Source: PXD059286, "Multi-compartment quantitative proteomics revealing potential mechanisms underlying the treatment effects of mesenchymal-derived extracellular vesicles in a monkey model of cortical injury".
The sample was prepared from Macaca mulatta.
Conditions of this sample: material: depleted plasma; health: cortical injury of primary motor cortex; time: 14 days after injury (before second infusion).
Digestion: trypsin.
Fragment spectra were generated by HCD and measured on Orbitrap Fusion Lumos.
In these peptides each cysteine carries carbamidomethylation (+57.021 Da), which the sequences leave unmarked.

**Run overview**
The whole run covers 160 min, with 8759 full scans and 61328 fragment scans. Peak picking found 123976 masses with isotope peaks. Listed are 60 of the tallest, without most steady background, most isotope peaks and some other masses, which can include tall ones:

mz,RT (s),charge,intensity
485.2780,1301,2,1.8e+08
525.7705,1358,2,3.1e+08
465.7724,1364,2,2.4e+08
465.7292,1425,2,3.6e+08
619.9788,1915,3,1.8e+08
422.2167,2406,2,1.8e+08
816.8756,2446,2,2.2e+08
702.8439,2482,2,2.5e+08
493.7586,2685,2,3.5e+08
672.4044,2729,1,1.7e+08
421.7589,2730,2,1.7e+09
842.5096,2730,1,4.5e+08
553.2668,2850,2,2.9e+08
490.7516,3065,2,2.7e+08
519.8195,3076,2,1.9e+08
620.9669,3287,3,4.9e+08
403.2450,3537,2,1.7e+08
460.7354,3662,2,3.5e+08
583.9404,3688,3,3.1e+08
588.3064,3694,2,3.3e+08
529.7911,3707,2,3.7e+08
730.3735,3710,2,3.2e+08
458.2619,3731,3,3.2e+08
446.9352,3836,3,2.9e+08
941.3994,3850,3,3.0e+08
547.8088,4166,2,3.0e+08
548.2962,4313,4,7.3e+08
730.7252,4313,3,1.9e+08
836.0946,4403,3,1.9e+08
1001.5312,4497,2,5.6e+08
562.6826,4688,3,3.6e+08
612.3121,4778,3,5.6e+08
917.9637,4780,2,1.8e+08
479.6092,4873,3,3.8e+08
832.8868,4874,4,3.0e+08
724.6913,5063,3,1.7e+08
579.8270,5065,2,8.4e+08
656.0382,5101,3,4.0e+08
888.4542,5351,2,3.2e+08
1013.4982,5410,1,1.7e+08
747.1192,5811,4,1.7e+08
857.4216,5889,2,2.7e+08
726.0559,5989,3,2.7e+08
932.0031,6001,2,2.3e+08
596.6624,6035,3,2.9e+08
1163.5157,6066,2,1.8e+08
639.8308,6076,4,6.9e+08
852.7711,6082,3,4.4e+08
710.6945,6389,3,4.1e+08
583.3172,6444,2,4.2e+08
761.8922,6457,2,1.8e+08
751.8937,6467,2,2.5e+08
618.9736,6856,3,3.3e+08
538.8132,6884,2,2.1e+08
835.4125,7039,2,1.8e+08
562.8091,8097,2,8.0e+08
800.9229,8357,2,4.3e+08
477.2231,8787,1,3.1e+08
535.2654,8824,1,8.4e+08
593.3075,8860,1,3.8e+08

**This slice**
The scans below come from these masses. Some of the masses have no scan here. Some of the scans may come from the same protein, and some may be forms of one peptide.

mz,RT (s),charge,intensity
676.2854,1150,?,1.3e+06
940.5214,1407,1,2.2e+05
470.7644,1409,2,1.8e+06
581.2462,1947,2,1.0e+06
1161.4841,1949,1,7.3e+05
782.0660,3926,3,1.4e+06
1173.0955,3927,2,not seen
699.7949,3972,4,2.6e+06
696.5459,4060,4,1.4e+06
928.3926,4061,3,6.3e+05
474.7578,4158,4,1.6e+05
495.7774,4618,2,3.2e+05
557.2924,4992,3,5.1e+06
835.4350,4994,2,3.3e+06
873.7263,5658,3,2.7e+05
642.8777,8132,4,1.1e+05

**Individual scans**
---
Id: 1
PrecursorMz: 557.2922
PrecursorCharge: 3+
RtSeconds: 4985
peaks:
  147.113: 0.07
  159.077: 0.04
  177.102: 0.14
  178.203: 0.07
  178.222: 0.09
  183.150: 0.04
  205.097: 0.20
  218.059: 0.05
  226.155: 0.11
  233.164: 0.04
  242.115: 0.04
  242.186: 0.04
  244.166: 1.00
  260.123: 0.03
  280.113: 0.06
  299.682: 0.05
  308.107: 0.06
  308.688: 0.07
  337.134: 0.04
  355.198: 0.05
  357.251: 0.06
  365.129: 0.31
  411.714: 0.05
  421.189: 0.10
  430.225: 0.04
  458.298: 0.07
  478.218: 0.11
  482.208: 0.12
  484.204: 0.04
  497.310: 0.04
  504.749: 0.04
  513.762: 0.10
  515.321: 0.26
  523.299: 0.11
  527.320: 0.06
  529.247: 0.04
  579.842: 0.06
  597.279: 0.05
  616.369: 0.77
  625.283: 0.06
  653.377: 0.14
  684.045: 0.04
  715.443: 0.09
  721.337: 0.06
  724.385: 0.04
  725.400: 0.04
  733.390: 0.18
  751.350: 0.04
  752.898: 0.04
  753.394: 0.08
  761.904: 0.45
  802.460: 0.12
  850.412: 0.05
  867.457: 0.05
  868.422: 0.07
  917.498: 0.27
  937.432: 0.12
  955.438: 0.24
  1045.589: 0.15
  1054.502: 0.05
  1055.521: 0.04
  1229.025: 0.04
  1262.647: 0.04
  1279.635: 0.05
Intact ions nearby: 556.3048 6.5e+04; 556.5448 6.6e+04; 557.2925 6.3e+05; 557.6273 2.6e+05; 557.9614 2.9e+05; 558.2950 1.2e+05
Ranked matches: {"FGCFLKDSVTGTLPK": "99%"}
Annotation: [(147.113, "y1"), (159.077, "TG internal"), (177.102, "a2"), (205.097, "b2"), (218.059, "GC internal"), (226.155, "y2-H2O"), (242.115, "TGT-H2O internal"), (242.186, "LK internal"), (244.166, "y2"), (260.123, "TGT internal"), (280.113, "CF-CO internal"), (299.682, "y6-H2O^2"), (308.107, "CF internal"), (308.688, "y6^2"), (337.134, "a3"), (357.251, "y3"), (365.129, "b3"), (421.189, "CFL internal"), (458.298, "y4"), (478.218, "b8^2"), (497.310, "y5-H2O"), (515.321, "y5"), (523.299, "y10^2"), (579.842, "y11^2"), (616.369, "y6"), (625.283, "b5"), (653.377, "y12^2"), (715.443, "y7"), (724.385, "y13-H2O^2"), (733.390, "y13^2"), (752.898, "y14-H2O^2"), (753.394, "y14-NH3^2"), (761.904, "y14^2"), (802.460, "y8"), (917.498, "y9"), (937.432, "b8-H2O"), (955.438, "b8"), (1045.589, "y10"), (1054.502, "b9")]

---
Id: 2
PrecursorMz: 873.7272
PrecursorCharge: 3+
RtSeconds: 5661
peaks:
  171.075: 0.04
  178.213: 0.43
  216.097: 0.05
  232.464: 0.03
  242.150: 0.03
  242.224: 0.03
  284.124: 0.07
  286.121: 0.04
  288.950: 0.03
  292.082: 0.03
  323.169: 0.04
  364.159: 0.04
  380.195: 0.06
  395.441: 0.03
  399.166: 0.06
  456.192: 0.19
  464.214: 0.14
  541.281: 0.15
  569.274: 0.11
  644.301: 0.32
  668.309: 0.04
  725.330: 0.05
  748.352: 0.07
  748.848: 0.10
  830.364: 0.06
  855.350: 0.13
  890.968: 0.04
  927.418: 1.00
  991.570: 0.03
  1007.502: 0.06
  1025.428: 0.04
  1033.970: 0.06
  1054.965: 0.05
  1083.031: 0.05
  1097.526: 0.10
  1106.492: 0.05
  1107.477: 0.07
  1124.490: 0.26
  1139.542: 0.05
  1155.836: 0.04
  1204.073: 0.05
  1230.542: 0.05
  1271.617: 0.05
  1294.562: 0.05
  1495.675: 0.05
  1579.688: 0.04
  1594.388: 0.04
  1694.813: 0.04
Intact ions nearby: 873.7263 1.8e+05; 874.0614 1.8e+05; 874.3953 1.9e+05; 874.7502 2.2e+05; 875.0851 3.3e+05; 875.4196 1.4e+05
Ranked matches: {"NGPM[Dioxidation]GPPGMPGVP[Oxidation]GPMGIPGEPGEEGR": "25%", "NGPMGPPGM[Dioxidation]PGVPGPM[Oxidation]GIPGEPGEEGR": "5%", "NGPM[Dioxidation]GPPGMPGVPGPM[Oxidation]GIPGEPGEEGR": "5%"}
Annotation for the first candidate: [(284.124, "PGE internal"), (286.121, "PGM internal"), (456.192, "P[Oxidation]GPMG internal"), (464.214, "y9^2"), (569.274, "P[Oxidation]GPMGI internal"), (644.301, "y6"), (748.352, "y15^2"), (748.848, "y15^2+i"), (830.364, "y8"), (927.418, "y9"), (1025.428, "b11"), (1097.526, "y11"), (1106.492, "b12-H2O"), (1107.477, "b12-NH3"), (1124.490, "b12"), (1294.562, "b14"), (1495.675, "y15"), (1579.688, "b17")]

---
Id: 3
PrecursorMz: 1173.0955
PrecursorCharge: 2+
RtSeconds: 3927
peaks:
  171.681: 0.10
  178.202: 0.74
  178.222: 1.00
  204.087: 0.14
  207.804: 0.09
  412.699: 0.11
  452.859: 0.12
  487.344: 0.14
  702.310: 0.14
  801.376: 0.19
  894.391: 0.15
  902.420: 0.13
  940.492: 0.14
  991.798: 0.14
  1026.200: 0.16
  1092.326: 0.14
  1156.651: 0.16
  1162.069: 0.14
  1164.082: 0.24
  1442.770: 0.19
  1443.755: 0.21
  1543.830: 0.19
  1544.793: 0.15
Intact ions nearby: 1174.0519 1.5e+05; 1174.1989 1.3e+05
Ranked matches: {"VVTFCGHTSQANQVNSGGVLLR isolated at M+1": "60%"}
Annotation: [(801.376, "b7"), (902.420, "b8"), (1156.651, "y11"), (1164.082, "precursor-NH3^2"), (1442.770, "y14"), (1543.830, "y15")]

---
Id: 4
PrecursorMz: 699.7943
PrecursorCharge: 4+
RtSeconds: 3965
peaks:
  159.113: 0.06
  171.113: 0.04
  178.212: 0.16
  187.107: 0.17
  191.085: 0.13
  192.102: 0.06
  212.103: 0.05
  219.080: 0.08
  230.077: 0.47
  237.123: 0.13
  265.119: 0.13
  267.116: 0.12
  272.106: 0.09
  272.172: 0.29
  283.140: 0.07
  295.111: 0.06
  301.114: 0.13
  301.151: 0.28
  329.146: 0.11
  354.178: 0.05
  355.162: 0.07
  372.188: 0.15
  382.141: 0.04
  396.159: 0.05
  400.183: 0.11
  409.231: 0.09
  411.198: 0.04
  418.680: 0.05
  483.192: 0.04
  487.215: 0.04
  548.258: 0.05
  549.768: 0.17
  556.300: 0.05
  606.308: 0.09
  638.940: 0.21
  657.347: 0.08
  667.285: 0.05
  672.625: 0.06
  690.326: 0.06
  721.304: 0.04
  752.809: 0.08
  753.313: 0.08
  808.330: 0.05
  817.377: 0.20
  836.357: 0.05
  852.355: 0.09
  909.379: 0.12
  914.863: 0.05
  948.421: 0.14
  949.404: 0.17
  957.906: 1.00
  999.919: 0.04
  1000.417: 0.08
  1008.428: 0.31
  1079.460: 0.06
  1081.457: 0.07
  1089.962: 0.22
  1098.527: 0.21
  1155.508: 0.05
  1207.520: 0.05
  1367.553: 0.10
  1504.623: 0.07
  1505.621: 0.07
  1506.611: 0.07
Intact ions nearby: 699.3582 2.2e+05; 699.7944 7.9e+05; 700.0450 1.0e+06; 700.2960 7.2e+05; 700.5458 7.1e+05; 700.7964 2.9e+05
Ranked matches: {"GGDVASMYTPNAQHCQMMCTFHPR": "99%"}
Annotation: [(171.113, "VA internal"), (191.085, "SM-CO internal"), (212.103, "PN internal"), (219.080, "SM internal"), (230.077, "b3"), (237.123, "YT-CO internal"), (265.119, "YT internal"), (267.116, "MY-CO internal"), (272.172, "y2"), (283.140, "PNA internal"), (295.111, "MY internal"), (301.151, "a4"), (329.146, "b4"), (372.188, "a5"), (382.141, "SMY internal"), (396.159, "MYT internal"), (400.183, "b5"), (409.231, "y3"), (411.198, "PNAQ internal"), (483.192, "SMYT internal"), (487.215, "b6"), (548.258, "PNAQH internal"), (556.300, "y4"), (638.940, "y15^3"), (657.347, "y5"), (672.625, "y16^3"), (752.809, "y11^2"), (753.313, "y11^2+i"), (808.330, "y12-NH3^2"), (817.377, "y6"), (852.355, "y13^2"), (909.379, "y14^2"), (948.421, "y7"), (957.906, "y15^2"), (999.919, "y16-NH3^2"), (1000.417, "y16-NH3^2+i"), (1008.428, "y16^2"), (1079.460, "y8"), (1089.962, "y17^2"), (1207.520, "y9"), (1367.553, "y10")]

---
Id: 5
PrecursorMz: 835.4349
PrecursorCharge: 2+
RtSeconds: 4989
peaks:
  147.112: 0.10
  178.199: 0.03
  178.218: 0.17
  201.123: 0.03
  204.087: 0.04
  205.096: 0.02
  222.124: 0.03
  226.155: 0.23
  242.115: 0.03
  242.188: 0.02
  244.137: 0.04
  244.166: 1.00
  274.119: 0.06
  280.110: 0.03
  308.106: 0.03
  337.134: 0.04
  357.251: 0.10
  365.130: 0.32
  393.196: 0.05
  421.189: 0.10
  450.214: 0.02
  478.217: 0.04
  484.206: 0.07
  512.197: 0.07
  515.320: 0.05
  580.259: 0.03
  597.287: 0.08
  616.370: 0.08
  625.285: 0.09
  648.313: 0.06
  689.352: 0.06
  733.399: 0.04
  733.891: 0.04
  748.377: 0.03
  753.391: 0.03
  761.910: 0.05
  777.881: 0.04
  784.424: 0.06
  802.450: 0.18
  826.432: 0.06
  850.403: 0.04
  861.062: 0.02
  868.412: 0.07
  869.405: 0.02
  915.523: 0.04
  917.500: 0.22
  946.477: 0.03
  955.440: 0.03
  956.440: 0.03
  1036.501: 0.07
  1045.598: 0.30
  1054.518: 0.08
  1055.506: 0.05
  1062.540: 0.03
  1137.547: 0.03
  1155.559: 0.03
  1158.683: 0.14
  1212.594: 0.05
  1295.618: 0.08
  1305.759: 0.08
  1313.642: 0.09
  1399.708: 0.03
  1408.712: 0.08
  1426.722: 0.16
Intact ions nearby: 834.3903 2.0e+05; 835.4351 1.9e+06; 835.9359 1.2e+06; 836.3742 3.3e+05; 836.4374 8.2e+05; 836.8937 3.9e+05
The same neutral mass as scan 1, in a different charge state and at about the same time. The peaks in common include scan 1's y2, y3, y5, y6, y9, y10, y13^2 and y14^2.
Ranked matches: {"FGCFLKDSVTGTLPK": "99%"}
Annotation: [(147.112, "y1"), (201.123, "VT internal"), (205.096, "b2"), (226.155, "y2-H2O"), (242.188, "LK internal"), (244.166, "y2"), (308.106, "CF internal"), (337.134, "a3"), (357.251, "y3"), (365.130, "b3"), (478.217, "b8^2"), (484.206, "a4"), (512.197, "b4"), (515.320, "y5"), (597.287, "a5"), (616.370, "y6"), (625.285, "b5"), (648.313, "b12-H2O^2"), (733.399, "y13^2"), (753.391, "b14-H2O^2"), (761.910, "y14^2"), (826.432, "precursor-H2O^2"), (850.403, "b7-H2O"), (868.412, "b7"), (917.500, "y9"), (955.440, "b8"), (956.440, "b8+i"), (1036.501, "b9-H2O"), (1045.598, "y10"), (1054.518, "b9"), (1137.547, "b10-H2O"), (1155.559, "b10"), (1158.683, "y11"), (1212.594, "b11"), (1295.618, "b12-H2O"), (1305.759, "y12"), (1313.642, "b12"), (1408.712, "b13-H2O"), (1426.722, "b13")]

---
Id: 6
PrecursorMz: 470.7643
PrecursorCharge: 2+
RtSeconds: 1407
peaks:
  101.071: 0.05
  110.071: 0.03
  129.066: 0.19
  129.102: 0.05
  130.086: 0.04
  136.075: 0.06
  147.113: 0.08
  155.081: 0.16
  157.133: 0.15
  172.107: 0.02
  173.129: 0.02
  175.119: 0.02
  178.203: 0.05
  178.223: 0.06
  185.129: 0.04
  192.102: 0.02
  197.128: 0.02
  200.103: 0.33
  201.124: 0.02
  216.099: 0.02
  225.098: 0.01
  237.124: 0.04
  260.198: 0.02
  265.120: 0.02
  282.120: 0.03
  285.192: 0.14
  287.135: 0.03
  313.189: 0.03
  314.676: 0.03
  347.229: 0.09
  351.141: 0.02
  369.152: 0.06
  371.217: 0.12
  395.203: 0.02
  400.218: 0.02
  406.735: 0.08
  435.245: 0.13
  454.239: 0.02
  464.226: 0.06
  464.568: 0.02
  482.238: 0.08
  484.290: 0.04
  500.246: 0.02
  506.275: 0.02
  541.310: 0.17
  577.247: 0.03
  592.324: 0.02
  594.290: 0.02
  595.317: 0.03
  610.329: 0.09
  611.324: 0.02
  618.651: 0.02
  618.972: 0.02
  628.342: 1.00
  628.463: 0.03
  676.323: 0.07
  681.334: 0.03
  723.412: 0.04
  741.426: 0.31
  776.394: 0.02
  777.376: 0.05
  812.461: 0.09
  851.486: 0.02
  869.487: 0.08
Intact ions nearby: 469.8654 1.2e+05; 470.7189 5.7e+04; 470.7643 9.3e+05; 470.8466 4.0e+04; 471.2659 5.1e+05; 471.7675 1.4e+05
Ranked matches: {"AGAISGHSLK": "99%"}
Annotation: [(101.071, "a2"), (110.071, "Imm-H"), (129.066, "b2"), (129.102, "y1-H2O"), (130.086, "y1-NH3"), (147.113, "y1"), (157.133, "AI-CO internal"), (172.107, "a3"), (173.129, "IS-CO internal"), (185.129, "AI internal"), (200.103, "b3"), (201.124, "IS internal"), (225.098, "HS internal"), (260.198, "y2"), (282.120, "SGH internal"), (285.192, "a4"), (313.189, "b4"), (314.676, "y6^2"), (347.229, "y3"), (369.152, "SGHS internal"), (371.217, "y7^2"), (395.203, "ISGH internal"), (400.218, "b5"), (406.735, "y8^2"), (435.245, "y9^2"), (484.290, "y4"), (541.310, "y5"), (594.290, "b7"), (610.329, "y6-H2O"), (611.324, "y6-NH3"), (628.342, "y6"), (681.334, "b8"), (723.412, "y7-H2O"), (741.426, "y7"), (776.394, "b9-H2O"), (812.461, "y8"), (851.486, "y9-H2O"), (869.487, "y9")]

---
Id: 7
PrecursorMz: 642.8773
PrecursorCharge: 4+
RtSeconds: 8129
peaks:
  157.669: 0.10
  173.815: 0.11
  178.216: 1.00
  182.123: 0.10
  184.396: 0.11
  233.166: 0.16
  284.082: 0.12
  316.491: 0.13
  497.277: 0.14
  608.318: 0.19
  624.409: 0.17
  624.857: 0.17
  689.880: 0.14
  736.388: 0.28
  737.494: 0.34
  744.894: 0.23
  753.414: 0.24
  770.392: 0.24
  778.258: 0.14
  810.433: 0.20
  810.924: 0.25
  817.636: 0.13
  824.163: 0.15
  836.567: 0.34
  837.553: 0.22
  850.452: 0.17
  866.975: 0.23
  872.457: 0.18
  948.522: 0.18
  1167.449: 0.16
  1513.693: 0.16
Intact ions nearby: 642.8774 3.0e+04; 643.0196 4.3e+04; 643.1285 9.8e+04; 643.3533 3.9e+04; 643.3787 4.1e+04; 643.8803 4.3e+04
Ranked matches: {"ITKPALLVLNQETAKVIQSAFQR": "90%"}
Annotation: [(608.318, "y5"), (624.409, "b6"), (624.857, "y11^2"), (736.388, "y6"), (737.494, "b7"), (744.894, "y13-NH3^2"), (753.414, "y13^2"), (810.433, "y14^2"), (836.567, "b8"), (866.975, "y15^2"), (948.522, "y8")]

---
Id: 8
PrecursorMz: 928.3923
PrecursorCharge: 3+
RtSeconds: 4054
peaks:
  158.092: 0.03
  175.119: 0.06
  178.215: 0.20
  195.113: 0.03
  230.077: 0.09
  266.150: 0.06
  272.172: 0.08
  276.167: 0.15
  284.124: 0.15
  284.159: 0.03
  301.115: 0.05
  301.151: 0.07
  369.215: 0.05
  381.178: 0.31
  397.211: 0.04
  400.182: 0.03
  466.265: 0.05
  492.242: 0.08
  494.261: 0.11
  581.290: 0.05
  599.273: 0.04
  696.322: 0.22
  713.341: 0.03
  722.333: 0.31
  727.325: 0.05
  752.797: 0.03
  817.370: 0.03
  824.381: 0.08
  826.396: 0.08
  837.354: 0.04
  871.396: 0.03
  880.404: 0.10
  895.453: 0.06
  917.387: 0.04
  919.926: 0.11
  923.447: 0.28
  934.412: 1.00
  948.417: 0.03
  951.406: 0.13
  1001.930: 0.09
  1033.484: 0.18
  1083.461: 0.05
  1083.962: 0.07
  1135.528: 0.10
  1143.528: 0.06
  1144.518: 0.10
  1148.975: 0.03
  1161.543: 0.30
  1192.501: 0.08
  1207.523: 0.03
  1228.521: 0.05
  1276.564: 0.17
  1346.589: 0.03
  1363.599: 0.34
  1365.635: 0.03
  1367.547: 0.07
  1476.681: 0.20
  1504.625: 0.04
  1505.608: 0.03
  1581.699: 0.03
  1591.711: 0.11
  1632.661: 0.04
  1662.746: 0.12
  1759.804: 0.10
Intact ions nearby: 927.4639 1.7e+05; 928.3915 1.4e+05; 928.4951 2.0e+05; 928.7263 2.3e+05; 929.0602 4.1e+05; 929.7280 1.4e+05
Ranked matches: {"GGDVASMYTPTAQHCQMMCTFHPR": "98%"}
Annotation: [(158.092, "y1-NH3"), (175.119, "y1"), (230.077, "b3"), (272.172, "y2"), (400.182, "b5"), (817.370, "y6"), (948.417, "y7"), (951.406, "y15^2"), (1001.930, "y16^2"), (1083.461, "y17^2"), (1083.962, "y17^2+i"), (1148.975, "y18^2"), (1192.501, "y19^2"), (1207.523, "y9"), (1367.547, "y10"), (1632.661, "y12")]

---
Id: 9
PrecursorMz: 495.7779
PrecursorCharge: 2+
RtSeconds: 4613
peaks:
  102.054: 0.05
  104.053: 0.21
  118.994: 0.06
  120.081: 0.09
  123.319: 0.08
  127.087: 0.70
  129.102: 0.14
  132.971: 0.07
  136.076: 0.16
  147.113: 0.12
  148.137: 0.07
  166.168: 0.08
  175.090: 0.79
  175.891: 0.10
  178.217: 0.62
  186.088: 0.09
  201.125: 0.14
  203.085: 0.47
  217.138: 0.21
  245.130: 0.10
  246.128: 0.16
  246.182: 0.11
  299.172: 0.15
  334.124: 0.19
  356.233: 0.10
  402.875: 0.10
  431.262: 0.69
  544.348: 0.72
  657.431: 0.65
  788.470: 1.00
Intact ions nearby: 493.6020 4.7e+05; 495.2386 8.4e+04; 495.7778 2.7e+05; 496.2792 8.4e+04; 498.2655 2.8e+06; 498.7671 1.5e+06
Ranked matches: {"AMMLLGQVK": "99%"}
Annotation: [(104.053, "Imm-M"), (129.102, "y1-H2O"), (147.113, "y1"), (175.090, "a2"), (186.088, "GQ internal"), (203.085, "b2"), (246.182, "y2"), (299.172, "LGQ internal"), (334.124, "b3"), (356.233, "y3-H2O"), (431.262, "y4"), (544.348, "y5"), (657.431, "y6"), (788.470, "y7")]

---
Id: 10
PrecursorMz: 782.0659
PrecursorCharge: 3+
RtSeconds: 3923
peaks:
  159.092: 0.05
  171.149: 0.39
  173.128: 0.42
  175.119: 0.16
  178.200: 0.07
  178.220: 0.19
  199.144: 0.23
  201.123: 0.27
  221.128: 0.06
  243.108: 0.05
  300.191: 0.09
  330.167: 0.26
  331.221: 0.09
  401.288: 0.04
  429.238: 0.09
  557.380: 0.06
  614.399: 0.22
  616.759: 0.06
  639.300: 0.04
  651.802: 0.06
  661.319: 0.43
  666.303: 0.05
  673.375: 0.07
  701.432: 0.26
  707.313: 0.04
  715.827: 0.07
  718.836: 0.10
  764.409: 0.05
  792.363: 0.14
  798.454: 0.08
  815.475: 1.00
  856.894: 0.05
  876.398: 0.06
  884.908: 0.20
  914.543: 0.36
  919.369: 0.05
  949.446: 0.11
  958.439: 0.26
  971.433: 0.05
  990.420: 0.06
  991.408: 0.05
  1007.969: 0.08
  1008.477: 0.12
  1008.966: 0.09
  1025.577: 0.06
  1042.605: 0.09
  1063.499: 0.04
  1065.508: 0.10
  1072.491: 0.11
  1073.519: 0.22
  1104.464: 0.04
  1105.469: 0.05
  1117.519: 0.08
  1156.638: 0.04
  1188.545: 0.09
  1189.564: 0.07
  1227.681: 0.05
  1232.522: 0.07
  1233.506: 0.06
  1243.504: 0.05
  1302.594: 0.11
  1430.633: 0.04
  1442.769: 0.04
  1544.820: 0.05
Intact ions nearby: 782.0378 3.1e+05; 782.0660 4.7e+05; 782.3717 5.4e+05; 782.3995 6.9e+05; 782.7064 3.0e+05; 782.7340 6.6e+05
Ranked matches: {"VVTFCGHTSQANQVNSGGVLLR": "99%"}
Annotation: [(171.149, "a2"), (173.128, "VT-CO internal"), (175.119, "y1"), (199.144, "b2"), (201.123, "VT internal"), (243.108, "NQ internal"), (300.191, "b3"), (401.288, "y3"), (557.380, "y5"), (614.399, "y6"), (651.802, "b12^2"), (701.432, "y7"), (707.313, "b13-NH3^2"), (715.827, "b13^2"), (798.454, "y8-NH3"), (815.475, "y8"), (856.894, "b16-H2O^2"), (914.543, "y9"), (971.433, "b9-H2O"), (1025.577, "y10-NH3"), (1042.605, "y10"), (1073.519, "y20^2"), (1117.519, "b10"), (1156.638, "y11"), (1188.545, "b11"), (1227.681, "y12"), (1302.594, "b12"), (1430.633, "b13"), (1442.769, "y14")]

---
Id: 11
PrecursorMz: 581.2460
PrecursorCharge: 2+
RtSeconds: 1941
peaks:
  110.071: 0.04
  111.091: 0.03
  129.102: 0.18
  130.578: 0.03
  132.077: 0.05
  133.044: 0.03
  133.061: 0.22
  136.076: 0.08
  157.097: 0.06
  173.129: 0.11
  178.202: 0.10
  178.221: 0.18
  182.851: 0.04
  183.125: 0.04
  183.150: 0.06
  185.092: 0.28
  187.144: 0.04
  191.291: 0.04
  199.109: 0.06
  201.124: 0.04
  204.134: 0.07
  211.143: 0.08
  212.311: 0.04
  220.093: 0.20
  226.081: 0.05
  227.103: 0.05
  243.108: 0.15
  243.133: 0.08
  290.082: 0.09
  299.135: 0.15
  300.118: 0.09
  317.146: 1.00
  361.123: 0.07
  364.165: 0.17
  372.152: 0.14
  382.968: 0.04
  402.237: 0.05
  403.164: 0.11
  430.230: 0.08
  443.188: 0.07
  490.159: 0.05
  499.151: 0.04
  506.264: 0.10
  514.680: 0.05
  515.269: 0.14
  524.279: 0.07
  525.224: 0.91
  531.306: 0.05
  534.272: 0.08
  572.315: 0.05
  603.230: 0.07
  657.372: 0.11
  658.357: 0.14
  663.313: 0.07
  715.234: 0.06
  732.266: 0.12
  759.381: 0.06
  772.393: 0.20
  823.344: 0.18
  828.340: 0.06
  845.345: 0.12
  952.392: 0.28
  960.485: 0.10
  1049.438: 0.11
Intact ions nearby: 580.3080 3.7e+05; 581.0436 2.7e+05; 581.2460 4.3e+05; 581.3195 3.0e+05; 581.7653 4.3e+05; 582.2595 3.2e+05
Ranked matches: {"NQEACELPSN": "99%"}
Annotation: [(133.044, "Imm-C(cam)"), (133.061, "y1"), (220.093, "y2"), (226.081, "b2-NH3"), (243.108, "b2"), (299.135, "y3-H2O"), (300.118, "y3-NH3"), (317.146, "y3"), (372.152, "b3"), (403.164, "CEL internal"), (430.230, "y4"), (443.188, "b4"), (490.159, "EACE internal"), (715.234, "b6-NH3"), (732.266, "b6"), (845.345, "b7")]

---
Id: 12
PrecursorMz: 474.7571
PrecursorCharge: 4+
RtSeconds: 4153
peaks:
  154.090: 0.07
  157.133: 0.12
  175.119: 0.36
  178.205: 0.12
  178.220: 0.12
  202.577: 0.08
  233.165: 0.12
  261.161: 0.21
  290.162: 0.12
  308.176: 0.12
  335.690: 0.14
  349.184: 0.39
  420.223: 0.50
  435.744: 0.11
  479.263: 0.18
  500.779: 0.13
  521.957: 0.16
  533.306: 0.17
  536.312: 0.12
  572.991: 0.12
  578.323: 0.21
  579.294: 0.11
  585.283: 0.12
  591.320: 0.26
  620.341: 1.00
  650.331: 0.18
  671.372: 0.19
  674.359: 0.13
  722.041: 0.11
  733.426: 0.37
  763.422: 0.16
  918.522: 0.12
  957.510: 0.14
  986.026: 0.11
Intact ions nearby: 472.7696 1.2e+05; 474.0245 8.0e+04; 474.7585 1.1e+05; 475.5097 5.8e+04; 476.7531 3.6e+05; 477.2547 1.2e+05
Ranked matches: {"YGLHNIQISHLSIASSR": "99%"}
Annotation: [(175.119, "y1"), (308.176, "GLH internal"), (349.184, "y3"), (420.223, "y4"), (435.744, "y8^2"), (479.263, "y9^2"), (533.306, "y5"), (578.323, "y16^3"), (585.283, "b5"), (591.320, "y11-NH3^2"), (620.341, "y6"), (733.426, "y7"), (957.510, "y9")]

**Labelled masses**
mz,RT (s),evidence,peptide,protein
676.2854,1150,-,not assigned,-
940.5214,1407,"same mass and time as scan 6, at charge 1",AGAISGHSLK,KLKB1
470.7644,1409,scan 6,AGAISGHSLK,KLKB1
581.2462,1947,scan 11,NQEACELPSN,APOM
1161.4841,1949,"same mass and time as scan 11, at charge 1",NQEACELPSN,APOM
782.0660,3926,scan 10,VVTFCGHTSQANQVNSGGVLLR,C1QC
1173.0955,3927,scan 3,VVTFCGHTSQANQVNSGGVLLR isolated at M+1 (uncertain),"C1QC, if the peptide is right"
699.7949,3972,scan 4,GGDVASMYTPNAQHCQMMCTFHPR,KLKB1
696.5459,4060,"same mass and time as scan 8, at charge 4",GGDVASMYTPTAQHCQMMCTFHPR,a variant or close relative of KLKB1
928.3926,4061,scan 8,GGDVASMYTPTAQHCQMMCTFHPR,a variant or close relative of KLKB1
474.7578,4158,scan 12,YGLHNIQISHLSIASSR,CETP
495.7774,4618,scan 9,AMMLLGQVK,CETP
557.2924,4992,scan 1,FGCFLKDSVTGTLPK,KLKB1
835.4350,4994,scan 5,FGCFLKDSVTGTLPK,KLKB1
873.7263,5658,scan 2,NGPM[Dioxidation]GPPGMPGVP[Oxidation]GPMGIPGEPGEEGR (only a guess),"C1QC, if the peptide is right"
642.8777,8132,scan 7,ITKPALLVLNQETAKVIQSAFQR,CETP

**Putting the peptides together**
- Scans 1, 4, 5, 6 and 8: 4 peptides of Plasma kallikrein (KLKB1, A0A1D5Q7U7) or of its close relatives.
- Scans 7, 9 and 12: 3 peptides of Cholesteryl ester transfer protein (CETP, F6WSG1). These scans cover residues 39-61 and 72-97 of its 500 residues.